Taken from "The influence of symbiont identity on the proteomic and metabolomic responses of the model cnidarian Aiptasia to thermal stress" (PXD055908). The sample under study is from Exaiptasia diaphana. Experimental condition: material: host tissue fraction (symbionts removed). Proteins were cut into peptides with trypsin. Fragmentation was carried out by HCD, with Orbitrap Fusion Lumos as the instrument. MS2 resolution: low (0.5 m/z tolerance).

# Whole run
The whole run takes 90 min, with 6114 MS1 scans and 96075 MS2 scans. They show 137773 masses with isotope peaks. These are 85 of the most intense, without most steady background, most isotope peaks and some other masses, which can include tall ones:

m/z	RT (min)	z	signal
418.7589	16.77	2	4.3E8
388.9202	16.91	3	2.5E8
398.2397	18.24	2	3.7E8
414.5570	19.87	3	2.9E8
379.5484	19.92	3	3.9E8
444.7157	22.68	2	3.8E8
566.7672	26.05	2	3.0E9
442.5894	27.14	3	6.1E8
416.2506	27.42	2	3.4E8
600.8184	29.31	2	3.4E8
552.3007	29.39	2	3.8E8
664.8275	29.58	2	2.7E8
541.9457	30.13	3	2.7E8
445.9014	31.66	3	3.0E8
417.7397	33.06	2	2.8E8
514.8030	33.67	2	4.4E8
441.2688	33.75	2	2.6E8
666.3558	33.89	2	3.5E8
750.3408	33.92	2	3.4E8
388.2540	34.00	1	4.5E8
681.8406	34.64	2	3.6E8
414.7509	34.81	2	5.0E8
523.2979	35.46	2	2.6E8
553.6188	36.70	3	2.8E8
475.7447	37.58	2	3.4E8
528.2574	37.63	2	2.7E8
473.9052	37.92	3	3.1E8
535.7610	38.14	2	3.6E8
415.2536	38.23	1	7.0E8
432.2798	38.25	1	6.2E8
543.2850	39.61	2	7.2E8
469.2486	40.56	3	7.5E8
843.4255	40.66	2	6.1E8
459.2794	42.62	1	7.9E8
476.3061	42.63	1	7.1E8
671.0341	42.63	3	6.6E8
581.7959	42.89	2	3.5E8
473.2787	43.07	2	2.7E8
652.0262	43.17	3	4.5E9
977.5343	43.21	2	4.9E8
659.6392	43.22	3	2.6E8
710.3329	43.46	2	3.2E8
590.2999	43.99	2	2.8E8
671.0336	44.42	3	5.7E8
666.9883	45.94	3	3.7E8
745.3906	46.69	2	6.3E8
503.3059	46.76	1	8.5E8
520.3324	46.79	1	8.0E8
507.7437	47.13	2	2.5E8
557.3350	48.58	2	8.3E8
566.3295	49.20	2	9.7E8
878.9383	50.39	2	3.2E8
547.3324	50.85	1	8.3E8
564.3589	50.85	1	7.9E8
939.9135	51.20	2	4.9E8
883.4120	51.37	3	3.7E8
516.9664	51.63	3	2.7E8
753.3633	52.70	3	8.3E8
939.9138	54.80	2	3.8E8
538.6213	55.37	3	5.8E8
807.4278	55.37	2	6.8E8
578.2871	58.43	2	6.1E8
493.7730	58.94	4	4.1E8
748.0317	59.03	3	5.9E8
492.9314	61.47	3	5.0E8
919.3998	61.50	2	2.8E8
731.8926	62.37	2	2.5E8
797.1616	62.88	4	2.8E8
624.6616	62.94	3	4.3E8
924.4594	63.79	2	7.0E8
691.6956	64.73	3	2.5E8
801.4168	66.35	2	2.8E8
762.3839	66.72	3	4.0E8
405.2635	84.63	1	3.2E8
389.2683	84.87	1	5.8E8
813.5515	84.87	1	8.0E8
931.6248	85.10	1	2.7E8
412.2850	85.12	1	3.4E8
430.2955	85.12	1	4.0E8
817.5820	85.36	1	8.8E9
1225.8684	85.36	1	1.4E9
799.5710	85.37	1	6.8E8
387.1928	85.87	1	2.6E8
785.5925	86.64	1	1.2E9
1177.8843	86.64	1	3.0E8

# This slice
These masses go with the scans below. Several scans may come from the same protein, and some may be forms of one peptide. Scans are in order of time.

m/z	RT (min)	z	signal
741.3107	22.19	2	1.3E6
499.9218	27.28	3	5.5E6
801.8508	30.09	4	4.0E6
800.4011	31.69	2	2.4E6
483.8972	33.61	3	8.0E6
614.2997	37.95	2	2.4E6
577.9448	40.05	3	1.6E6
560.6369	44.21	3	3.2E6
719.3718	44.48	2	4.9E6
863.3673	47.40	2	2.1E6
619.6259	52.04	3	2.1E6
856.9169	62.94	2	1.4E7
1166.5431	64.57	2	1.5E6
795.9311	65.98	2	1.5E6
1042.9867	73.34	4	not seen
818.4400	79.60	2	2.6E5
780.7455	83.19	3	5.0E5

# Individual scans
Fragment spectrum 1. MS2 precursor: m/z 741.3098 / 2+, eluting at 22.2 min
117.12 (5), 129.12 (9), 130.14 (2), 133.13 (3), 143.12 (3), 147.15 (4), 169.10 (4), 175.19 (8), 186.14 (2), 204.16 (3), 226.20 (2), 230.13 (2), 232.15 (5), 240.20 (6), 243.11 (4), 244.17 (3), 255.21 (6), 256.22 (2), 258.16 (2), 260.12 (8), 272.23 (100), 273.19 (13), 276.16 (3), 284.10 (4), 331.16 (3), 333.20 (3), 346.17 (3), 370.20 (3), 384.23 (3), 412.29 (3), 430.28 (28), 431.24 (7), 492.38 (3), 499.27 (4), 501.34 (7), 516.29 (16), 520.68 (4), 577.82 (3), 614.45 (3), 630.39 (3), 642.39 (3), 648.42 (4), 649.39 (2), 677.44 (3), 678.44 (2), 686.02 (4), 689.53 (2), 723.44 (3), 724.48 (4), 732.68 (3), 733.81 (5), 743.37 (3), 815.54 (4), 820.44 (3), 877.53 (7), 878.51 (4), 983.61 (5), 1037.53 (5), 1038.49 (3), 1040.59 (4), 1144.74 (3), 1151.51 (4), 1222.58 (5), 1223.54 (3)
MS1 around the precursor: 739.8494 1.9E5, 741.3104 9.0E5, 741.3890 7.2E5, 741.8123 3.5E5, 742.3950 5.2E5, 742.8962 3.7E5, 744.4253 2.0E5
Assignment: VC[Carbamidomethyl]ANC[Carbamidomethyl]GGDFAPGEK
Match probability: 99%
Matched peaks:
117.12 5 none
129.12 9 y1-H2O+
130.14 2 none
133.13 3 none
143.12 3 none
147.15 4 y1+
169.10 4 none
175.19 8 none
186.14 2 none
204.16 3 none
226.20 2 none
230.13 2 none
232.15 5 a2+
240.20 6 none
243.11 4 none
244.17 3 none
255.21 6 none
256.22 2 none
258.16 2 y2-H2O+
260.12 8 b2+
272.23 100 none
273.19 13 none
276.16 3 y2+
284.10 4 none
331.16 3 b3+
333.20 3 y3+
346.17 3 none
370.20 3 none
384.23 3 none
412.29 3 y4-H2O+
430.28 28 y4+
431.24 7 y4+ M+1
492.38 3 none
499.27 4 none
501.34 7 y5+
516.29 16 none
520.68 4 none
577.82 3 none
614.45 3 none
630.39 3 y6-H2O+
642.39 3 none
648.42 4 y6+
649.39 2 none
677.44 3 none
678.44 2 none
686.02 4 none
689.53 2 none
723.44 3 none
724.48 4 none
732.68 3 none
733.81 5 none
743.37 3 none
815.54 4 none
820.44 3 y8+
877.53 7 y9+
878.51 4 y9+ M+1
983.61 5 none
1037.53 5 y10+
1038.49 3 y10+ M+1
1040.59 4 none
1144.74 3 none
1151.51 4 y11+
1222.58 5 y12+
1223.54 3 y12+ M+1

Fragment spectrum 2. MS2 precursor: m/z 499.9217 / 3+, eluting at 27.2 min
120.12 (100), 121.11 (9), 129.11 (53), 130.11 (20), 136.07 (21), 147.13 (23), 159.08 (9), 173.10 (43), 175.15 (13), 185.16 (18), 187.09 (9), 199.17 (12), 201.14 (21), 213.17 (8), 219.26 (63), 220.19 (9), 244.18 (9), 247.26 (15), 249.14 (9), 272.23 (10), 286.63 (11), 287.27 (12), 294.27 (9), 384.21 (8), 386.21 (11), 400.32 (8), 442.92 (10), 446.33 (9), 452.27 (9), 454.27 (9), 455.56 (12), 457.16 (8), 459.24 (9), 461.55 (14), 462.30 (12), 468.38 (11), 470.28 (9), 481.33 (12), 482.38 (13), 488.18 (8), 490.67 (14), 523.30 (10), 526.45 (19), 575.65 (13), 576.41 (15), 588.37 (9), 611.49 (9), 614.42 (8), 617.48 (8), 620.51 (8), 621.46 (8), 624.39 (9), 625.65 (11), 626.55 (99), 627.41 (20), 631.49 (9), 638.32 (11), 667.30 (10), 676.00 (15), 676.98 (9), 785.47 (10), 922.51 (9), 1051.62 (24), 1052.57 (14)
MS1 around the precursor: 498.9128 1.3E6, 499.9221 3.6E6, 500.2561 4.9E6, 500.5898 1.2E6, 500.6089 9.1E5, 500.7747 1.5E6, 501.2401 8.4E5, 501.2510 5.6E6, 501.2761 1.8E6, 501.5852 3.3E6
Assignment: FVTVEQRPSC[Carbamidomethyl]FK
Match probability: 99%
Matched peaks:
120.12 100 Imm-F
121.11 9 none
129.11 53 y1-H2O+
130.11 20 none
136.07 21 none
147.13 23 y1+
159.08 9 none
173.10 43 none
175.15 13 none
185.16 18 none
187.09 9 none
199.17 12 none
201.14 21 none
213.17 8 none
219.26 63 a2+
220.19 9 none
244.18 9 none
247.26 15 b2+
249.14 9 none
272.23 10 none
286.63 11 none
287.27 12 none
294.27 9 y2+
384.21 8 none
386.21 11 none
400.32 8 none
442.92 10 none
446.33 9 none
452.27 9 none
454.27 9 y3+
455.56 12 none
457.16 8 none
459.24 9 none
461.55 14 none
462.30 12 none
468.38 11 none
470.28 9 none
481.33 12 none
482.38 13 none
488.18 8 none
490.67 14 none
523.30 10 none
526.45 19 y8++
575.65 13 none
576.41 15 b5+
588.37 9 none
611.49 9 none
614.42 8 none
617.48 8 none
620.51 8 none
621.46 8 none
624.39 9 none
625.65 11 none
626.55 99 y10++
627.41 20 none
631.49 9 none
638.32 11 y5+
667.30 10 none
676.00 15 y11++
676.98 9 none
785.47 10 none
922.51 9 y7+
1051.62 24 y8+
1052.57 14 y8+ M+1

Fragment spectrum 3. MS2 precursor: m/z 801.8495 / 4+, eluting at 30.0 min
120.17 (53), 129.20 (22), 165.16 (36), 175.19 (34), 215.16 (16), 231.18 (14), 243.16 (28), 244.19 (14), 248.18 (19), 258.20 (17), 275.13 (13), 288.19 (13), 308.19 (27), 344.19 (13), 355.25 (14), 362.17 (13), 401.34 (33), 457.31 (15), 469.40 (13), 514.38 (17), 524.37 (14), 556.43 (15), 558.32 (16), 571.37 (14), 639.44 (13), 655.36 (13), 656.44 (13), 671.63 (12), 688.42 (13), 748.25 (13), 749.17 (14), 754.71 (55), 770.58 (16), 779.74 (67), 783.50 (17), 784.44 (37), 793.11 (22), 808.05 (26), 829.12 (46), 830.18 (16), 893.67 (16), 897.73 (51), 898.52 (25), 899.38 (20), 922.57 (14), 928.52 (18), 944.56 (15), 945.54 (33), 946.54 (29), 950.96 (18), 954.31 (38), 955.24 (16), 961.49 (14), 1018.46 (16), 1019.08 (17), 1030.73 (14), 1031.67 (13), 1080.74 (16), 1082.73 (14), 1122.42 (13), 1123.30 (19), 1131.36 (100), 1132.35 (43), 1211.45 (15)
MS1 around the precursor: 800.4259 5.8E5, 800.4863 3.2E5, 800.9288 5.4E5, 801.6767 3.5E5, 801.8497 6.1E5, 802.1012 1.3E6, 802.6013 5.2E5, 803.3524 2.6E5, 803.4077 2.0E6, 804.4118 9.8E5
Assignment: FC[Carbamidomethyl]NSC[Carbamidomethyl]NC[Carbamidomethyl]PQELHVSQLNNENNRPTDR selected as M+1
Match probability: 90%
Matched peaks:
120.17 53 Imm-F
129.20 22 none
165.16 36 none
175.19 34 y1+
215.16 16 none
231.18 14 none
243.16 28 none
244.19 14 none
248.18 19 none
258.20 17 none
275.13 13 none
288.19 13 none
308.19 27 b2+
344.19 13 none
355.25 14 none
362.17 13 none
401.34 33 none
457.31 15 none
469.40 13 none
514.38 17 none
524.37 14 none
556.43 15 none
558.32 16 y9++
571.37 14 none
639.44 13 none
655.36 13 none
656.44 13 none
671.63 12 none
688.42 13 none
748.25 13 none
749.17 14 none
754.71 55 y19+++
770.58 16 none
779.74 67 y13++
783.50 17 none
784.44 37 none
793.11 22 none
808.05 26 y20+++
829.12 46 y14++
830.18 16 none
893.67 16 none
897.73 51 y15++
898.52 25 none
899.38 20 none
922.57 14 none
928.52 18 none
944.56 15 none
945.54 33 none
946.54 29 none
950.96 18 none
954.31 38 y16++
955.24 16 none
961.49 14 none
1018.46 16 y17++
1019.08 17 none
1030.73 14 none
1031.67 13 none
1080.74 16 none
1082.73 14 y18++
1122.42 13 none
1123.30 19 none
1131.36 100 y19++
1132.35 43 none
1211.45 15 y20++ or y10-H2O+

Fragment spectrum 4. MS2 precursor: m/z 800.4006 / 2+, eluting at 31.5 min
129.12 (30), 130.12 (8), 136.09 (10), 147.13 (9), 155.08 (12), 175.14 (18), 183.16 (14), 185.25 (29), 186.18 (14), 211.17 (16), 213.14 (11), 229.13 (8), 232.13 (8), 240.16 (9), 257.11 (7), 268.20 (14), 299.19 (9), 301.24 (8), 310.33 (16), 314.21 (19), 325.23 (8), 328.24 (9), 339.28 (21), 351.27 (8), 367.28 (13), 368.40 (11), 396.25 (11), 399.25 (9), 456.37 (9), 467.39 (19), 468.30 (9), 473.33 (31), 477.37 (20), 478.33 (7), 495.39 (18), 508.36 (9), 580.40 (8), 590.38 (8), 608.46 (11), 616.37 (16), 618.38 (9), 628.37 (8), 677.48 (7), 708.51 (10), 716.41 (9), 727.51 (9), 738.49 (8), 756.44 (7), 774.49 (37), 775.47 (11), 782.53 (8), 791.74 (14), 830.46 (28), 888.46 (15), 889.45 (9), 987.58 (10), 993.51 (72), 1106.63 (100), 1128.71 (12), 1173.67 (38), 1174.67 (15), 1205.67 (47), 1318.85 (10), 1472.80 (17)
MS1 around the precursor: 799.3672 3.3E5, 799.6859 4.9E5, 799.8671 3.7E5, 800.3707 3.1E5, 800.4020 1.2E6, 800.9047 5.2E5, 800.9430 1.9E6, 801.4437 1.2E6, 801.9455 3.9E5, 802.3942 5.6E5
Assignment: GAQGIGEVNPSLSQDK
Match probability: 99%
Matched peaks:
129.12 30 b2+
130.12 8 none
136.09 10 none
147.13 9 y1+
155.08 12 none
175.14 18 none
183.16 14 none
185.25 29 none
186.18 14 none
211.17 16 none
213.14 11 none
229.13 8 a3+
232.13 8 none
240.16 9 b3-NH3+
257.11 7 b3+
268.20 14 none
299.19 9 none
301.24 8 none
310.33 16 none
314.21 19 b4+
325.23 8 none
328.24 9 none
339.28 21 none
351.27 8 none
367.28 13 none
368.40 11 none
396.25 11 none
399.25 9 a5+
456.37 9 a6+
467.39 19 b6-NH3+
468.30 9 none
473.33 31 none
477.37 20 y4+
478.33 7 y4+ M+1
495.39 18 none
508.36 9 none
580.40 8 none
590.38 8 y5+
608.46 11 none
616.37 16 none
618.38 9 none
628.37 8 none
677.48 7 y6+
708.51 10 none
716.41 9 none
727.51 9 none
738.49 8 none
756.44 7 y7-H2O+
774.49 37 y7+
775.47 11 y7+ M+1
782.53 8 none
791.74 14 parent-H2O++
830.46 28 none
888.46 15 y8+
889.45 9 y8+ M+1
987.58 10 y9+
993.51 72 b11-NH3+
1106.63 100 b12-NH3+
1128.71 12 none
1173.67 38 y11+
1174.67 15 y11+ M+1
1205.67 47 none
1318.85 10 none
1472.80 17 none

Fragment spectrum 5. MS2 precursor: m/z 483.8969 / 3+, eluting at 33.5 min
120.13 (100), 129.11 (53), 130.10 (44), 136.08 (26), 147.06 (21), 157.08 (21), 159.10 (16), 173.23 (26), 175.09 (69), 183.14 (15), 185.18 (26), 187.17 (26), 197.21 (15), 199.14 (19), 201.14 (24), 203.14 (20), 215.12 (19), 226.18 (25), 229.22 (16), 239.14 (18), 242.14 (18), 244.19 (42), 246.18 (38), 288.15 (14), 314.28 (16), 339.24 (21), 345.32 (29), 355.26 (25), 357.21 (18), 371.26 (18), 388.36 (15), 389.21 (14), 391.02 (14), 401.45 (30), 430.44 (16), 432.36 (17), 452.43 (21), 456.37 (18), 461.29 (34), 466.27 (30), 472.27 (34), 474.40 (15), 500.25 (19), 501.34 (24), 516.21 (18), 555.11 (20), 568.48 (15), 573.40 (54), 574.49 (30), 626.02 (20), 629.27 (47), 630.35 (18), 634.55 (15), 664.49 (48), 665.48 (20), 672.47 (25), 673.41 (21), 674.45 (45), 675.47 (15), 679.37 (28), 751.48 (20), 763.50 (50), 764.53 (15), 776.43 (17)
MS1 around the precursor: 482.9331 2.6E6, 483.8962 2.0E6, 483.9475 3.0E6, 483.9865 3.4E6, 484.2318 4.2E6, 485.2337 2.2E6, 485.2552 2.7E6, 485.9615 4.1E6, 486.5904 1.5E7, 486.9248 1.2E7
Assignment: HTTC[Carbamidomethyl]EFTGDILR
Match probability: 98%
Matched peaks:
120.13 100 Imm-F
129.11 53 none
130.10 44 none
136.08 26 none
147.06 21 none
157.08 21 none
159.10 16 none
173.23 26 none
175.09 69 y1+
183.14 15 none
185.18 26 none
187.17 26 none
197.21 15 none
199.14 19 none
201.14 24 none
203.14 20 none
215.12 19 none
226.18 25 none
229.22 16 none
239.14 18 b2+
242.14 18 none
244.19 42 none
246.18 38 none
288.15 14 y2+
314.28 16 none
339.24 21 none
345.32 29 none
355.26 25 none
357.21 18 none
371.26 18 none
388.36 15 none
389.21 14 none
391.02 14 none
401.45 30 y3+
430.44 16 none
432.36 17 none
452.43 21 none
456.37 18 none
461.29 34 none
466.27 30 none
472.27 34 none
474.40 15 none
500.25 19 b4+
501.34 24 none
516.21 18 none
555.11 20 none
568.48 15 none
573.40 54 y5+
574.49 30 none
626.02 20 none
629.27 47 b5+
630.35 18 b5+ M+1
634.55 15 none
664.49 48 none
665.48 20 none
672.47 25 none
673.41 21 none
674.45 45 y6+
675.47 15 y6+ M+1
679.37 28 none
751.48 20 none
763.50 50 none
764.53 15 none
776.43 17 b6+

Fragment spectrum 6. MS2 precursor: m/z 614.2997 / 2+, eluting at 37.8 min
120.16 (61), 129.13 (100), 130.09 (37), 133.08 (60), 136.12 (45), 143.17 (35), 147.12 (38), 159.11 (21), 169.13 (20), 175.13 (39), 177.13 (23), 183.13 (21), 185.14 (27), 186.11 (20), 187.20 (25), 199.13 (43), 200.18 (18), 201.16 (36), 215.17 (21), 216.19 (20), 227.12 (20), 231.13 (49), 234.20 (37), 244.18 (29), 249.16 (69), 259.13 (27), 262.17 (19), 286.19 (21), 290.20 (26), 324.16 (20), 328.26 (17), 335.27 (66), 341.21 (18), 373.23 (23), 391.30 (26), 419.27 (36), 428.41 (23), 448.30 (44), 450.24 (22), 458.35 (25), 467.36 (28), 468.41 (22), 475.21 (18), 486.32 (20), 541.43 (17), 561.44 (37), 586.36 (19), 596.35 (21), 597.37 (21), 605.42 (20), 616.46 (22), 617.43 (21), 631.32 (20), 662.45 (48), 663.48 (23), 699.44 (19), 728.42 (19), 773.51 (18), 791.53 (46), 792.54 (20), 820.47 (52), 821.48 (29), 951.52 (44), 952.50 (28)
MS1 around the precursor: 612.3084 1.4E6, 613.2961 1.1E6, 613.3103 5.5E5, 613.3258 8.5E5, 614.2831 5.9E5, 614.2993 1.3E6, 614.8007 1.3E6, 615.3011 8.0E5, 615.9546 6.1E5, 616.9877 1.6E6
Assignment: EFC[Carbamidomethyl]ETLITSK
Match probability: 99%
Matched peaks:
120.16 61 Imm-F
129.13 100 y1-H2O+
130.09 37 none
133.08 60 none
136.12 45 none
143.17 35 none
147.12 38 y1+
159.11 21 none
169.13 20 none
175.13 39 none
177.13 23 none
183.13 21 none
185.14 27 none
186.11 20 none
187.20 25 none
199.13 43 none
200.18 18 none
201.16 36 none
215.17 21 none
216.19 20 none
227.12 20 none
231.13 49 none
234.20 37 y2+
244.18 29 none
249.16 69 a2+
259.13 27 b2-H2O+
262.17 19 none
286.19 21 none
290.20 26 none
324.16 20 none
328.26 17 none
335.27 66 y3+
341.21 18 none
373.23 23 none
391.30 26 none
419.27 36 b3-H2O+
428.41 23 none
448.30 44 y4+
450.24 22 none
458.35 25 none
467.36 28 none
468.41 22 none
475.21 18 none
486.32 20 none
541.43 17 none
561.44 37 y5+
586.36 19 none
596.35 21 none
597.37 21 none
605.42 20 parent-H2O++
616.46 22 none
617.43 21 none
631.32 20 none
662.45 48 y6+
663.48 23 y6+ M+1
699.44 19 none
728.42 19 none
773.51 18 y7-H2O+
791.53 46 y7+
792.54 20 y7+ M+1
820.47 52 none
821.48 29 none
951.52 44 y8+
952.50 28 y8+ M+1

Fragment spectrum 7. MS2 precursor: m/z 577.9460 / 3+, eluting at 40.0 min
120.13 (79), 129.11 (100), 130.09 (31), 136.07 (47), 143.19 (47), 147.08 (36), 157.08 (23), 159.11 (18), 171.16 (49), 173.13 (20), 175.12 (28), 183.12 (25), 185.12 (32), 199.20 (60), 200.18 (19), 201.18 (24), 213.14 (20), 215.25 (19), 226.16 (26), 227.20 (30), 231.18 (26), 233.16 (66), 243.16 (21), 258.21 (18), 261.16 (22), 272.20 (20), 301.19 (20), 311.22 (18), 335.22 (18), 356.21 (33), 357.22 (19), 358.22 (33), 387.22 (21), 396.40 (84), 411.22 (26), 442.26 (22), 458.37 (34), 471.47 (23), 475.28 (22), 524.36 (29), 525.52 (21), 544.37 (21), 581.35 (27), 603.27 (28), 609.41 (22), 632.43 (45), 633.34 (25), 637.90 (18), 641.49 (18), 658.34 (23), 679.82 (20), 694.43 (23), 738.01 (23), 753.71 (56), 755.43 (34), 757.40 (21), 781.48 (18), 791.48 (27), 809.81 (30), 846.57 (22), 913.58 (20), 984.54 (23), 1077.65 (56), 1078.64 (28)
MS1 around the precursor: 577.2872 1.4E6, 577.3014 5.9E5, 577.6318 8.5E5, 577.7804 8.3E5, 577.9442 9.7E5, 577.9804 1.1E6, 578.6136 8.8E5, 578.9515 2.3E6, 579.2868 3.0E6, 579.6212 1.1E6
Assignment: IVGFPMM[Oxidation]GGSQYIGMK
Match probability: 60%
Close rivals: IVGFPM[Oxidation]MGGSQYIGMK, probability 20%
Matched peaks, taking the likeliest candidate:
120.13 79 Imm-F
129.11 100 y1-H2O+
130.09 31 none
136.07 47 Imm-Y
143.19 47 none
147.08 36 y1+
157.08 23 none
159.11 18 none
171.16 49 none
173.13 20 none
175.12 28 none
183.12 25 none
185.12 32 a2+
199.20 60 none
200.18 19 none
201.18 24 none
213.14 20 b2+
215.25 19 none
226.16 26 none
227.20 30 none
231.18 26 none
233.16 66 none
243.16 21 none
258.21 18 none
261.16 22 y2-NH3+
272.20 20 none
301.19 20 none
311.22 18 none
335.22 18 y3+
356.21 33 none
357.22 19 none
358.22 33 none
387.22 21 none
396.40 84 none
411.22 26 none
442.26 22 y8++
458.37 34 none
471.47 23 none
475.28 22 none
524.36 29 none
525.52 21 none
544.37 21 y10++
581.35 27 none
603.27 28 none
609.41 22 none
632.43 45 none
633.34 25 none
637.90 18 none
641.49 18 none
658.34 23 y12++
679.82 20 none
694.43 23 none
738.01 23 none
753.71 56 none
755.43 34 none
757.40 21 none
781.48 18 none
791.48 27 none
809.81 30 y15++
846.57 22 none
913.58 20 none
984.54 23 none
1077.65 56 none
1078.64 28 none

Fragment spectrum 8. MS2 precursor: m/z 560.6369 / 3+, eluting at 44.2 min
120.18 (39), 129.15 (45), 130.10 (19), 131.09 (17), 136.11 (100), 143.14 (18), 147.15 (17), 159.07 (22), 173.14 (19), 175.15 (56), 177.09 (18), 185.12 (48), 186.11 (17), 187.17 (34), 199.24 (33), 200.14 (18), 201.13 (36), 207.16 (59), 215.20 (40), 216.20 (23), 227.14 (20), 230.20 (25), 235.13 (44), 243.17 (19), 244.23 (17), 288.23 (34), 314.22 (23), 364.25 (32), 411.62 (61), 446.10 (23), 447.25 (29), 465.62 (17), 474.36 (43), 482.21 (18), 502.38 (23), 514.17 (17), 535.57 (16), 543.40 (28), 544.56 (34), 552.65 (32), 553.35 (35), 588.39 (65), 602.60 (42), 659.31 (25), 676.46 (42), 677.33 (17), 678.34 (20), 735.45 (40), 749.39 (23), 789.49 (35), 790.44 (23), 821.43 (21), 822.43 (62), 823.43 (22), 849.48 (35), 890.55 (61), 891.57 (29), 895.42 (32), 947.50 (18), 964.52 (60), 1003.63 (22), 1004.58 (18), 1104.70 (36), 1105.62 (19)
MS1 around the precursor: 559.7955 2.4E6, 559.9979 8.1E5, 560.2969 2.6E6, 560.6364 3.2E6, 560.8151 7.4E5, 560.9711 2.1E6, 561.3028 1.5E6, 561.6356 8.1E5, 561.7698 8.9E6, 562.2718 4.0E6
Assignment: YAEIVTLTLNDGSKR
Match probability: 99%
Matched peaks:
120.18 39 none
129.15 45 none
130.10 19 none
131.09 17 none
136.11 100 Imm-Y
143.14 18 none
147.15 17 none
159.07 22 none
173.14 19 none
175.15 56 y1+
177.09 18 none
185.12 48 none
186.11 17 none
187.17 34 none
199.24 33 none
200.14 18 none
201.13 36 none
207.16 59 a2+
215.20 40 none
216.20 23 none
227.14 20 none
230.20 25 none
235.13 44 b2+
243.17 19 none
244.23 17 none
288.23 34 none
314.22 23 none
364.25 32 b3+
411.62 61 none
446.10 23 none
447.25 29 y4+
465.62 17 none
474.36 43 none
482.21 18 none
502.38 23 y9++
514.17 17 none
535.57 16 none
543.40 28 none
544.56 34 none
552.65 32 y10++
553.35 35 none
588.39 65 none
602.60 42 y11++
659.31 25 none
676.46 42 y6+
677.33 17 none
678.34 20 none
735.45 40 none
749.39 23 none
789.49 35 y7+
790.44 23 none
821.43 21 none
822.43 62 none
823.43 22 none
849.48 35 none
890.55 61 y8+
891.57 29 none
895.42 32 none
947.50 18 none
964.52 60 none
1003.63 22 y9+
1004.58 18 none
1104.70 36 y10+
1105.62 19 y10+ M+1

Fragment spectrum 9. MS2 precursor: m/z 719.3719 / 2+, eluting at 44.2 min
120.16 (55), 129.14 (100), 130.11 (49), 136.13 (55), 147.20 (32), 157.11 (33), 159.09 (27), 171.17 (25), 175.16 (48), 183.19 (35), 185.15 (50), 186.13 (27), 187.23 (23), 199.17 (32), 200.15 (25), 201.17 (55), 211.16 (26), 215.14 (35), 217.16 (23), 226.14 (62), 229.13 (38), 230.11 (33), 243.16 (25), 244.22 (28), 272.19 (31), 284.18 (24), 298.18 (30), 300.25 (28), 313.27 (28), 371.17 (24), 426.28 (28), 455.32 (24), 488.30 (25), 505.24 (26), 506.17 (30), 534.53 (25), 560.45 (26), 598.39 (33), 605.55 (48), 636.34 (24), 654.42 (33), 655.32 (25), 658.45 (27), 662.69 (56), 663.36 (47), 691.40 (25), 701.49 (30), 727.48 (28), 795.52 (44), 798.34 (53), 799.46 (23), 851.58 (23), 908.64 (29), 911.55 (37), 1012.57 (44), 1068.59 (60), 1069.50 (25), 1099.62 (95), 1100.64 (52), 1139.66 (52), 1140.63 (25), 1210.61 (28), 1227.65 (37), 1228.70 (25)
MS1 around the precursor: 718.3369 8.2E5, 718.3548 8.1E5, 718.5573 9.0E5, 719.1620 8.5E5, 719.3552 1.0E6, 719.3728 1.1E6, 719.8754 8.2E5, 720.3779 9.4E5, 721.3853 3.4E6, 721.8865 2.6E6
Assignment: IPQSTLAEYYPR
Match probability: 99%
Matched peaks:
120.16 55 none
129.14 100 none
130.11 49 none
136.13 55 Imm-Y
147.20 32 none
157.11 33 y1-H2O+
159.09 27 none
171.17 25 none
175.16 48 y1+
183.19 35 a2+
185.15 50 none
186.13 27 none
187.23 23 none
199.17 32 none
200.15 25 none
201.17 55 none
211.16 26 b2+
215.14 35 none
217.16 23 none
226.14 62 none
229.13 38 none
230.11 33 none
243.16 25 none
244.22 28 none
272.19 31 y2+
284.18 24 none
298.18 30 none
300.25 28 none
313.27 28 none
371.17 24 none
426.28 28 b4+
455.32 24 none
488.30 25 none
505.24 26 none
506.17 30 none
534.53 25 none
560.45 26 none
598.39 33 y4+
605.55 48 none
636.34 24 none
654.42 33 none
655.32 25 none
658.45 27 none
662.69 56 none
663.36 47 none
691.40 25 none
701.49 30 none
727.48 28 y5+
795.52 44 none
798.34 53 y6+
799.46 23 y6+ M+1
851.58 23 none
908.64 29 none
911.55 37 y7+
1012.57 44 y8+
1068.59 60 none
1069.50 25 none
1099.62 95 y9+
1100.64 52 y9+ M+1
1139.66 52 none
1140.63 25 none
1210.61 28 y10-NH3+
1227.65 37 y10+
1228.70 25 y10+ M+1

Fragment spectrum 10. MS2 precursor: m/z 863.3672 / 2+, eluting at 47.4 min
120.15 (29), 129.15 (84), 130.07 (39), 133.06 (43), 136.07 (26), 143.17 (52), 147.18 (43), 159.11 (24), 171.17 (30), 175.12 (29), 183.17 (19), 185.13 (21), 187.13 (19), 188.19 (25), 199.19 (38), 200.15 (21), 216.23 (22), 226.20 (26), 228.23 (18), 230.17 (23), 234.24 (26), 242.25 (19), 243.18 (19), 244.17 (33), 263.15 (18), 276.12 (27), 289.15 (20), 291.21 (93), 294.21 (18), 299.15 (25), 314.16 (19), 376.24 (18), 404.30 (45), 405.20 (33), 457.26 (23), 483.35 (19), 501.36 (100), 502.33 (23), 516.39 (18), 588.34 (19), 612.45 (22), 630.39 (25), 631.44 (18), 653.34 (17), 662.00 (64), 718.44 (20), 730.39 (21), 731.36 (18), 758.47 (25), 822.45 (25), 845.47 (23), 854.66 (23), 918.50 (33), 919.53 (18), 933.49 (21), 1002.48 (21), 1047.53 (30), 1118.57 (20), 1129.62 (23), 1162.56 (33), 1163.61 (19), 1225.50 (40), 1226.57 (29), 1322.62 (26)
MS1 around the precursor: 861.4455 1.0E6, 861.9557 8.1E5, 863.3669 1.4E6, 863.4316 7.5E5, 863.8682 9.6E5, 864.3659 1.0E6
Assignment: C[Pyro-carbamidomethyl]FIC[Carbamidomethyl]DEC[Carbamidomethyl]KEPIGSK
Match probability: 75%
Matched peaks:
120.15 29 Imm-F
129.15 84 y1-H2O+
130.07 39 none
133.06 43 none
136.07 26 none
143.17 52 none
147.18 43 y1+
159.11 24 none
171.17 30 none
175.12 29 none
183.17 19 none
185.13 21 none
187.13 19 none
188.19 25 none
199.19 38 none
200.15 21 none
216.23 22 y2-H2O+
226.20 26 none
228.23 18 none
230.17 23 none
234.24 26 y2+
242.25 19 none
243.18 19 none
244.17 33 none
263.15 18 a2+
276.12 27 none
289.15 20 none
291.21 93 y3+
294.21 18 none
299.15 25 none
314.16 19 none
376.24 18 a3+
404.30 45 y4+
405.20 33 none
457.26 23 none
483.35 19 y5-H2O+
501.36 100 y5+
502.33 23 y5+ M+1
516.39 18 none
588.34 19 none
612.45 22 y6-H2O+
630.39 25 y6+
631.44 18 none
653.34 17 none
662.00 64 y11++ or b10++
718.44 20 y12++ or b11++
730.39 21 none
731.36 18 none
758.47 25 y7+
822.45 25 none
845.47 23 none
854.66 23 parent-H2O++
918.50 33 y8+
919.53 18 y8+ M+1
933.49 21 none
1002.48 21 none
1047.53 30 y9+
1118.57 20 none
1129.62 23 none
1162.56 33 y10+
1163.61 19 y10+ M+1
1225.50 40 b9+
1226.57 29 b9+ M+1
1322.62 26 y11+

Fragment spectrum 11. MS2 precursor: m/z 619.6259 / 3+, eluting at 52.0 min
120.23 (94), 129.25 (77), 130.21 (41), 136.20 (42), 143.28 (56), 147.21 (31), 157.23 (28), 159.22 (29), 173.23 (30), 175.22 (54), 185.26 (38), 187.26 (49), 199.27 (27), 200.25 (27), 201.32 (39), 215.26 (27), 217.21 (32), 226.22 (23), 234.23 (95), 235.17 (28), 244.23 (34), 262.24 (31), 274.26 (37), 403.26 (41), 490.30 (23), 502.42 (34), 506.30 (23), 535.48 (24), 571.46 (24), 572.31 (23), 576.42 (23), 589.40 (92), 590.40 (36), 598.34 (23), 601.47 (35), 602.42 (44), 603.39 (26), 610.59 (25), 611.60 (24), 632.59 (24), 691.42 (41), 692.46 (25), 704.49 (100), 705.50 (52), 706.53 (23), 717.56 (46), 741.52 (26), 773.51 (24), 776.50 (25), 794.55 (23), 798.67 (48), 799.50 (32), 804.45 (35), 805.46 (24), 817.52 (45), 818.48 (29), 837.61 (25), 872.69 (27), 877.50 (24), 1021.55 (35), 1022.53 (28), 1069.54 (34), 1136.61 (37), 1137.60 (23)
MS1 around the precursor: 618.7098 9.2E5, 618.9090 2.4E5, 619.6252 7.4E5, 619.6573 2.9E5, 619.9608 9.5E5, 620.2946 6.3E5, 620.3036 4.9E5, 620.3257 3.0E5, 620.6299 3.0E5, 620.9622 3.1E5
Assignment: NFDTDKDGFLDSVEVR
Match probability: 99%
Matched peaks:
120.23 94 Imm-F
129.25 77 none
130.21 41 none
136.20 42 none
143.28 56 none
147.21 31 none
157.23 28 y1-H2O+
159.22 29 none
173.23 30 none
175.22 54 y1+
185.26 38 none
187.26 49 none
199.27 27 none
200.25 27 none
201.32 39 none
215.26 27 none
217.21 32 none
226.22 23 none
234.23 95 a2+
235.17 28 none
244.23 34 none
262.24 31 b2+
274.26 37 y2+
403.26 41 y3+
490.30 23 none
502.42 34 y4+
506.30 23 none
535.48 24 none
571.46 24 y5-H2O+
572.31 23 none
576.42 23 none
589.40 92 y5+
590.40 36 y5+ M+1
598.34 23 none
601.47 35 none
602.42 44 none
603.39 26 none
610.59 25 none
611.60 24 none
632.59 24 none
691.42 41 none
692.46 25 none
704.49 100 y6+
705.50 52 y6+ M+1
706.53 23 none
717.56 46 none
741.52 26 none
773.51 24 none
776.50 25 none
794.55 23 none
798.67 48 y14++
799.50 32 none
804.45 35 none
805.46 24 none
817.52 45 y7+
818.48 29 y7+ M+1
837.61 25 none
872.69 27 none
877.50 24 none
1021.55 35 y9+
1022.53 28 none
1069.54 34 none
1136.61 37 y10+
1137.60 23 y10+ M+1

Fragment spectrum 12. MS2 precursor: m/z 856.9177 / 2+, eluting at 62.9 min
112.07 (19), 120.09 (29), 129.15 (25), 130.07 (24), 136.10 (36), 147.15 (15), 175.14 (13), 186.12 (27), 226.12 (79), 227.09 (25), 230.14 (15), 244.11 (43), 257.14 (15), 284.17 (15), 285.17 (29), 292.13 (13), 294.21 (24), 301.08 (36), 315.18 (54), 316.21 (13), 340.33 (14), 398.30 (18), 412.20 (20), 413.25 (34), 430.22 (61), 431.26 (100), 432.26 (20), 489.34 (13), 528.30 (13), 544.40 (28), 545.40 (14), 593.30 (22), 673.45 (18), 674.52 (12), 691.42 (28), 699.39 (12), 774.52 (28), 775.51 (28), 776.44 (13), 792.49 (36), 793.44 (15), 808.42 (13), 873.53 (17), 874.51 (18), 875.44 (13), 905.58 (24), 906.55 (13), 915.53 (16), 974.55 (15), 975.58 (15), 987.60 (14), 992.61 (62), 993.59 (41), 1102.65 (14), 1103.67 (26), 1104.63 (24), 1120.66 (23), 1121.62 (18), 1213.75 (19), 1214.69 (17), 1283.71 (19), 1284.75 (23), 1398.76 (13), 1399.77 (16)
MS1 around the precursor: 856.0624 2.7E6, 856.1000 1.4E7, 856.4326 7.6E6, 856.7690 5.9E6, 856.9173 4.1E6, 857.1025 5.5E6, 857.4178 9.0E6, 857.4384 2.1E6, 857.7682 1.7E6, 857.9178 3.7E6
Assignment: [Acetyl]-SNADYQSLTFIHFK
Match probability: 99%
Matched peaks:
112.07 19 none
120.09 29 Imm-F
129.15 25 y1-H2O+
130.07 24 b1+
136.10 36 Imm-Y
147.15 15 y1+
175.14 13 none
186.12 27 none
226.12 79 b2-H2O+
227.09 25 none
230.14 15 none
244.11 43 b2+
257.14 15 none
284.17 15 none
285.17 29 none
292.13 13 none
294.21 24 y2+
301.08 36 none
315.18 54 b3+
316.21 13 none
340.33 14 none
398.30 18 none
412.20 20 b4-H2O+
413.25 34 y3-H2O+
430.22 61 b4+
431.26 100 y3+
432.26 20 y3+ M+1
489.34 13 none
528.30 13 none
544.40 28 y4+
545.40 14 y4+ M+1
593.30 22 b5+
673.45 18 y5-H2O+
674.52 12 none
691.42 28 y5+
699.39 12 none
774.52 28 y6-H2O+
775.51 28 none
776.44 13 none
792.49 36 y6+
793.44 15 y6+ M+1
808.42 13 b7+
873.53 17 none
874.51 18 none
875.44 13 none
905.58 24 y7+
906.55 13 y7+ M+1
915.53 16 none
974.55 15 y8-H2O+
975.58 15 none
987.60 14 none
992.61 62 y8+
993.59 41 y8+ M+1
1102.65 14 y9-H2O+
1103.67 26 y9-NH3+
1104.63 24 none
1120.66 23 y9+
1121.62 18 y9+ M+1
1213.75 19 none
1214.69 17 none
1283.71 19 y10+
1284.75 23 none
1398.76 13 y11+
1399.77 16 none

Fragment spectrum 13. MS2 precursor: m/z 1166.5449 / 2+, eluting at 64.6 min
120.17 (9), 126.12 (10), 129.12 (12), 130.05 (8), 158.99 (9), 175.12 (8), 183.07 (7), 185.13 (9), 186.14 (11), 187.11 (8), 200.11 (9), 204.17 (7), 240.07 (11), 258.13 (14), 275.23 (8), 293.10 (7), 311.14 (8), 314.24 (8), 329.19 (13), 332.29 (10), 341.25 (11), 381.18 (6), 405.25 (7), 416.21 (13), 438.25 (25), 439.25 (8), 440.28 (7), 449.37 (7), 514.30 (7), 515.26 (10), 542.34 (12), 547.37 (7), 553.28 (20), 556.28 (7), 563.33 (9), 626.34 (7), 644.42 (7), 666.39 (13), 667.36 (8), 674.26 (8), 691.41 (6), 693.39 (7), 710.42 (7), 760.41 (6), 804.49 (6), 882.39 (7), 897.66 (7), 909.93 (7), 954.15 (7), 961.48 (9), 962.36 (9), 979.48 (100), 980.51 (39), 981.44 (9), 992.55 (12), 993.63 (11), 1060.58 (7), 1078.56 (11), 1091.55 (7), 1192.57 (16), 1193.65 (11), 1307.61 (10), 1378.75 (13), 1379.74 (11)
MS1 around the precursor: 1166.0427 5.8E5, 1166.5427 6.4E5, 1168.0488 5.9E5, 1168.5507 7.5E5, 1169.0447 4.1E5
Assignment: VSAQEFSGFADNVPSEIDGSFK selected as M+1
Match probability: 99%
Matched peaks:
120.17 9 Imm-F
126.12 10 none
129.12 12 y1-H2O+
130.05 8 none
158.99 9 a2+
175.12 8 none
183.07 7 none
185.13 9 none
186.14 11 none
187.11 8 b2+
200.11 9 none
204.17 7 none
240.07 11 b3-H2O+
258.13 14 b3+
275.23 8 none
293.10 7 none
311.14 8 none
314.24 8 none
329.19 13 none
332.29 10 none
341.25 11 none
381.18 6 y3+
405.25 7 none
416.21 13 none
438.25 25 y4+
439.25 8 y4+ M+1
440.28 7 none
449.37 7 none
514.30 7 none
515.26 10 b5+
542.34 12 none
547.37 7 none
553.28 20 y5+
556.28 7 none
563.33 9 none
626.34 7 none
644.42 7 b6-H2O+
666.39 13 y6+
667.36 8 none
674.26 8 none
691.41 6 none
693.39 7 none
710.42 7 none
760.41 6 none
804.49 6 none
882.39 7 y8+
897.66 7 none
909.93 7 none
954.15 7 none
961.48 9 y9-H2O+
962.36 9 none
979.48 100 y9+
980.51 39 y9+ M+1
981.44 9 none
992.55 12 none
993.63 11 none
1060.58 7 y10-H2O+
1078.56 11 y10+
1091.55 7 none
1192.57 16 y11+
1193.65 11 y11+ M+1
1307.61 10 y12+
1378.75 13 y13+
1379.74 11 y13+ M+1

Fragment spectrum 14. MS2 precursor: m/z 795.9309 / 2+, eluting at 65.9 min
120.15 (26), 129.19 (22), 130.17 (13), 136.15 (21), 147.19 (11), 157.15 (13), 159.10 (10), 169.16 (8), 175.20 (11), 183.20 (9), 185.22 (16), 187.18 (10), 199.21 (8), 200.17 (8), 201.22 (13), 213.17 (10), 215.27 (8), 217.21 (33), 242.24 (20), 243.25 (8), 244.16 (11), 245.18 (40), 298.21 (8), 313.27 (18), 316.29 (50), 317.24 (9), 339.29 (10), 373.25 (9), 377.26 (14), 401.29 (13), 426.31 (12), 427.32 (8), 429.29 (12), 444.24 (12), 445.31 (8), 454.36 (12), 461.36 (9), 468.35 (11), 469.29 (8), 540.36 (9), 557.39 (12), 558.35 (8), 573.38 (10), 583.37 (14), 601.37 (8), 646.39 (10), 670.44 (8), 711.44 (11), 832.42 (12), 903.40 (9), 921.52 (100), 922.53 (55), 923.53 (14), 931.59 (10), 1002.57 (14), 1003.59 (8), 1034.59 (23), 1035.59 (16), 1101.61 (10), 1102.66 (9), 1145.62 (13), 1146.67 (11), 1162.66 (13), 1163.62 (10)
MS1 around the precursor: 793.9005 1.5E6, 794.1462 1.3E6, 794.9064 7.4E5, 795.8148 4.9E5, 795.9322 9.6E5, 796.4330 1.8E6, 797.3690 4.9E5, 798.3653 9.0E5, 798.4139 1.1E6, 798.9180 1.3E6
Assignment: MLAIQIPLQDFSSK
Match probability: 99%
Matched peaks:
120.15 26 Imm-F
129.19 22 y1-H2O+
130.17 13 none
136.15 21 none
147.19 11 y1+
157.15 13 none
159.10 10 none
169.16 8 none
175.20 11 none
183.20 9 none
185.22 16 none
187.18 10 none
199.21 8 none
200.17 8 none
201.22 13 none
213.17 10 none
215.27 8 none
217.21 33 a2+
242.24 20 none
243.25 8 none
244.16 11 none
245.18 40 b2+
298.21 8 b3-H2O+
313.27 18 none
316.29 50 b3+
317.24 9 none
339.29 10 none
373.25 9 none
377.26 14 none
401.29 13 a4+
426.31 12 none
427.32 8 none
429.29 12 b4+
444.24 12 none
445.31 8 none
454.36 12 none
461.36 9 y8++
468.35 11 y4+
469.29 8 none
540.36 9 b5-NH3+
557.39 12 b5+
558.35 8 none
573.38 10 none
583.37 14 y5+
601.37 8 none
646.39 10 none
670.44 8 b6+
711.44 11 y6+
832.42 12 none
903.40 9 none
921.52 100 y8+
922.53 55 y8+ M+1
923.53 14 none
931.59 10 none
1002.57 14 none
1003.59 8 none
1034.59 23 y9+
1035.59 16 y9+ M+1
1101.61 10 none
1102.66 9 none
1145.62 13 y10-NH3+
1146.67 11 y10-NH3+ M+1
1162.66 13 y10+
1163.62 10 y10+ M+1

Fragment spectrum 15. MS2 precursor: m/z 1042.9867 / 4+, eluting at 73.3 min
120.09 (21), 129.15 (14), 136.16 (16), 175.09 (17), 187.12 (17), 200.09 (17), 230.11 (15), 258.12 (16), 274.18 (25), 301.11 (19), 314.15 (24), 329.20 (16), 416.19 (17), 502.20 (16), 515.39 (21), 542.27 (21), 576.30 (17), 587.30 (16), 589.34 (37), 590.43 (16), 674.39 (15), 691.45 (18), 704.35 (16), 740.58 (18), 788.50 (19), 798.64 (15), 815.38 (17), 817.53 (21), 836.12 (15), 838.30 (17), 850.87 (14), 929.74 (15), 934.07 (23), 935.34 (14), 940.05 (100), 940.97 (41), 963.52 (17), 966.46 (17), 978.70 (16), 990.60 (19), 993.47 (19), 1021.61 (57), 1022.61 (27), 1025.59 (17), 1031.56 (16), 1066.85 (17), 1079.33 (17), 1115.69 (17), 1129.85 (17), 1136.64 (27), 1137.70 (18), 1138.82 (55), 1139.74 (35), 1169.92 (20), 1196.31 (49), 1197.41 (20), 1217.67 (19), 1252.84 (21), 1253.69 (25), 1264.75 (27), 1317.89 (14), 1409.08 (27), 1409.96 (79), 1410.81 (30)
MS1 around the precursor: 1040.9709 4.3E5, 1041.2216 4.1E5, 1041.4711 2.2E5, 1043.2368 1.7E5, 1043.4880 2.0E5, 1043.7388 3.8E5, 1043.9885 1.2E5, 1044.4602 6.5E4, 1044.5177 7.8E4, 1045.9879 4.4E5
Relative to scan 11, this peptide measures about 2312.06 Da heavier. Recurring here: scan 11's y2+, y4+, y5+, y6+, y7+, y9+, y10+ and y14++.
Assignment: VSAQEFSGFADNVPSEIDGSFKNFDTDKDGFLDSVEVR
Match probability: 99%
Matched peaks:
120.09 21 Imm-F
129.15 14 none
136.16 16 none
175.09 17 y1+
187.12 17 b2+
200.09 17 none
230.11 15 none
258.12 16 b3+
274.18 25 y2+
301.11 19 none
314.15 24 none
329.20 16 none
416.19 17 none
502.20 16 y4+
515.39 21 b5+
542.27 21 none
576.30 17 none
587.30 16 none
589.34 37 y5+
590.43 16 y5+ M+1
674.39 15 none
691.45 18 none
704.35 16 y6+
740.58 18 none
788.50 19 b8-H2O+
798.64 15 y14++
815.38 17 none
817.53 21 y7+
836.12 15 none
838.30 17 none
850.87 14 none
929.74 15 none
934.07 23 none
935.34 14 none
940.05 100 y25+++
940.97 41 none
963.52 17 none
966.46 17 none
978.70 16 none
990.60 19 none
993.47 19 none
1021.61 57 y9+
1022.61 27 y9+ M+1
1025.59 17 none
1031.56 16 none
1066.85 17 none
1079.33 17 none
1115.69 17 none
1129.85 17 none
1136.64 27 y10+
1137.70 18 y10+ M+1
1138.82 55 y20++
1139.74 35 none
1169.92 20 none
1196.31 49 y21++
1197.41 20 none
1217.67 19 none
1252.84 21 y22++
1253.69 25 b12+
1264.75 27 y11+
1317.89 14 none
1409.08 27 none
1409.96 79 none
1410.81 30 none

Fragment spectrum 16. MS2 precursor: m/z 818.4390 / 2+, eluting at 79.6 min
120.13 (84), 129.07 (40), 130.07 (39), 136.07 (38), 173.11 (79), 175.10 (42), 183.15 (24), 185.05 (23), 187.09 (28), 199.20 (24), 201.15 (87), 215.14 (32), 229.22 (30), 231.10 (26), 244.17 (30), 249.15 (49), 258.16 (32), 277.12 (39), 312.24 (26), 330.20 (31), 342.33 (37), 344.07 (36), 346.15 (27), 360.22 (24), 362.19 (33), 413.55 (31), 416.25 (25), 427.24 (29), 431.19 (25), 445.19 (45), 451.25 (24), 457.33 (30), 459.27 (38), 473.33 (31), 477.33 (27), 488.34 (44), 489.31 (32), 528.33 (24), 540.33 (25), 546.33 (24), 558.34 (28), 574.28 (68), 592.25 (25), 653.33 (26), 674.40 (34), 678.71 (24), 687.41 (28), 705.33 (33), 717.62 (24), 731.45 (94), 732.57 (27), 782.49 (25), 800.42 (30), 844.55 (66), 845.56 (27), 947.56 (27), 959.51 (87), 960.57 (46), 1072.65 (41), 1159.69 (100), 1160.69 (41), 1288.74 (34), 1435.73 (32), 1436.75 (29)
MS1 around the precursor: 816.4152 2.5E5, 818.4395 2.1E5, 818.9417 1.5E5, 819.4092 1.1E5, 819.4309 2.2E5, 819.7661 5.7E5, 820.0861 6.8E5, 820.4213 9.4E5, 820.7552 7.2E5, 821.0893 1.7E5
Assignment: TVFESLDIGWSLLR
Match probability: 99%
Matched peaks:
120.13 84 Imm-F
129.07 40 none
130.07 39 none
136.07 38 none
173.11 79 a2+
175.10 42 y1+
183.15 24 b2-H2O+
185.05 23 none
187.09 28 none
199.20 24 none
201.15 87 b2+
215.14 32 none
229.22 30 none
231.10 26 none
244.17 30 none
249.15 49 none
258.16 32 none
277.12 39 none
312.24 26 none
330.20 31 b3-H2O+
342.33 37 none
344.07 36 none
346.15 27 none
360.22 24 none
362.19 33 none
413.55 31 none
416.25 25 none
427.24 29 none
431.19 25 none
445.19 45 none
451.25 24 none
457.33 30 none
459.27 38 b4-H2O+
473.33 31 none
477.33 27 b4+
488.34 44 y4+
489.31 32 none
528.33 24 none
540.33 25 none
546.33 24 b5-H2O+
558.34 28 none
574.28 68 none
592.25 25 none
653.33 26 none
674.40 34 y5+
678.71 24 none
687.41 28 none
705.33 33 none
717.62 24 none
731.45 94 y6+
732.57 27 y6+ M+1
782.49 25 none
800.42 30 none
844.55 66 y7+
845.56 27 y7+ M+1
947.56 27 none
959.51 87 y8+
960.57 46 y8+ M+1
1072.65 41 y9+
1159.69 100 y10+
1160.69 41 y10+ M+1
1288.74 34 y11+
1435.73 32 y12+
1436.75 29 y12+ M+1

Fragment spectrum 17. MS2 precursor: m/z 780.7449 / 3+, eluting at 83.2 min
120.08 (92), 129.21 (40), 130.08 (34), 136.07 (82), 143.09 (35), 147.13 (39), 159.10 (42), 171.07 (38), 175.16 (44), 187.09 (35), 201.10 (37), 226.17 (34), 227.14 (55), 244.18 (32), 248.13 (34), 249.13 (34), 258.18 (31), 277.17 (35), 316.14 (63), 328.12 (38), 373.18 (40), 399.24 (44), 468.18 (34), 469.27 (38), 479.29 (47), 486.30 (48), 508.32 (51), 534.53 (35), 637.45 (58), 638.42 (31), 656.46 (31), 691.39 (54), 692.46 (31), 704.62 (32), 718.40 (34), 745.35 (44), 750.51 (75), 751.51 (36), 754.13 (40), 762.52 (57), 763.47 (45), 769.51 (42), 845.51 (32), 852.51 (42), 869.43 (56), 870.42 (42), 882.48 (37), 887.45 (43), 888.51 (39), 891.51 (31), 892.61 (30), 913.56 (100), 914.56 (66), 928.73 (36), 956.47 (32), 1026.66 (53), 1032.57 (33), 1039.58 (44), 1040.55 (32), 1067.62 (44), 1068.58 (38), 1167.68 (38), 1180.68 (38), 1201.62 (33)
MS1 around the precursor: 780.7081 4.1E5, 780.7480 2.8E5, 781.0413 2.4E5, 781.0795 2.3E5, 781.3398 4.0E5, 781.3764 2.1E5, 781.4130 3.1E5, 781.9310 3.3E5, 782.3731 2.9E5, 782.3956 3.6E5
Assignment: AVVGEEALTSEDLLYLEFLTK
Match probability: 99%
Matched peaks:
120.08 92 Imm-F
129.21 40 y1-H2O+
130.08 34 none
136.07 82 Imm-Y
143.09 35 a2+
147.13 39 y1+
159.10 42 none
171.07 38 none
175.16 44 none
187.09 35 none
201.10 37 none
226.17 34 none
227.14 55 none
244.18 32 none
248.13 34 y2+
249.13 34 none
258.18 31 none
277.17 35 none
316.14 63 none
328.12 38 none
373.18 40 none
399.24 44 none
468.18 34 none
469.27 38 none
479.29 47 b10++
486.30 48 none
508.32 51 y4+
534.53 35 none
637.45 58 y5+
638.42 31 y5+ M+1
656.46 31 b7+
691.39 54 none
692.46 31 none
704.62 32 none
718.40 34 none
745.35 44 none
750.51 75 y6+
751.51 36 y6+ M+1
754.13 40 none
762.52 57 none
763.47 45 none
769.51 42 b8+
845.51 32 none
852.51 42 b16++ or b9-H2O+
869.43 56 none
870.42 42 none
882.48 37 none
887.45 43 none
888.51 39 none
891.51 31 none
892.61 30 none
913.56 100 y7+
914.56 66 y7+ M+1
928.73 36 none
956.47 32 none
1026.66 53 y8+
1032.57 33 none
1039.58 44 none
1040.55 32 none
1067.62 44 none
1068.58 38 none
1167.68 38 none
1180.68 38 none
1201.62 33 b12+

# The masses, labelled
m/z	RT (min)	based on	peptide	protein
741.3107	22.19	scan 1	VC[Carbamidomethyl]ANC[Carbamidomethyl]GGDFAPGEK	Prickle-like protein 3 (A0A913XBK8)
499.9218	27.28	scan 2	FVTVEQRPSC[Carbamidomethyl]FK	Prickle-like protein 3 (A0A913XBK8)
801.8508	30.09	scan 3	FC[Carbamidomethyl]NSC[Carbamidomethyl]NC[Carbamidomethyl]PQELHVSQLNNENNRPTDR selected as M+1	Prickle-like protein 3 (A0A913XBK8)
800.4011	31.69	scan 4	GAQGIGEVNPSLSQDK	Prickle-like protein 3 (A0A913XBK8)
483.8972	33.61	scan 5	HTTC[Carbamidomethyl]EFTGDILR	Vacuolar proton pump subunit B (A0A913X813)
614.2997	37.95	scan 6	EFC[Carbamidomethyl]ETLITSK	Uncharacterized protein (A0A913WQF7)
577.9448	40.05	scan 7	IVGFPMM[Oxidation]GGSQYIGMK (uncertain)	Uncharacterized protein (A0A913WQF7), if the peptide is right
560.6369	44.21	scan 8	YAEIVTLTLNDGSKR	Vacuolar proton pump subunit B (A0A913X813)
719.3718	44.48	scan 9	IPQSTLAEYYPR	Vacuolar proton pump subunit B (A0A913X813)
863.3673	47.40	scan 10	C[Pyro-carbamidomethyl]FIC[Carbamidomethyl]DEC[Carbamidomethyl]KEPIGSK (uncertain)	Prickle-like protein 3 (A0A913XBK8), if the peptide is right
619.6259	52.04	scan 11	NFDTDKDGFLDSVEVR	Reticulocalbin-3 (A0A913XED1)
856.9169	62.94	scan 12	[Acetyl]-SNADYQSLTFIHFK	Prickle-like protein 3 (A0A913XBK8)
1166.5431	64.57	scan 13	VSAQEFSGFADNVPSEIDGSFK selected as M+1	Reticulocalbin-3 (A0A913XED1)
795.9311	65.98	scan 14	MLAIQIPLQDFSSK	Prickle-like protein 3 (A0A913XBK8)
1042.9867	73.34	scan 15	VSAQEFSGFADNVPSEIDGSFKNFDTDKDGFLDSVEVR	Reticulocalbin-3 (A0A913XED1)
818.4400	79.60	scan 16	TVFESLDIGWSLLR	Vacuolar proton pump subunit B (A0A913X813)
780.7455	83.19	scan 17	AVVGEEALTSEDLLYLEFLTK	Vacuolar proton pump subunit B (A0A913X813)

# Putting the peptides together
- Scans 1, 2, 3, 4, 12 and 14: 6 peptides of Prickle-like protein 3 (A0A913XBK8). These scans cover residues 2-15, 52-77, 139-152, 175-190, 295-306 and 376-389 of its 551 residues. Scan 10 may belong here too.
- Scans 5, 8, 9, 16 and 17: 5 peptides of Vacuolar proton pump subunit B (A0A913X813). These scans cover residues 74-88, 115-126, 443-463, 478-491 and 501-512 of its 516 residues.
- Scans 11, 13 and 15: 3 peptides of Reticulocalbin-3 (A0A913XED1). These scans cover residues 201-238 of its 322 residues.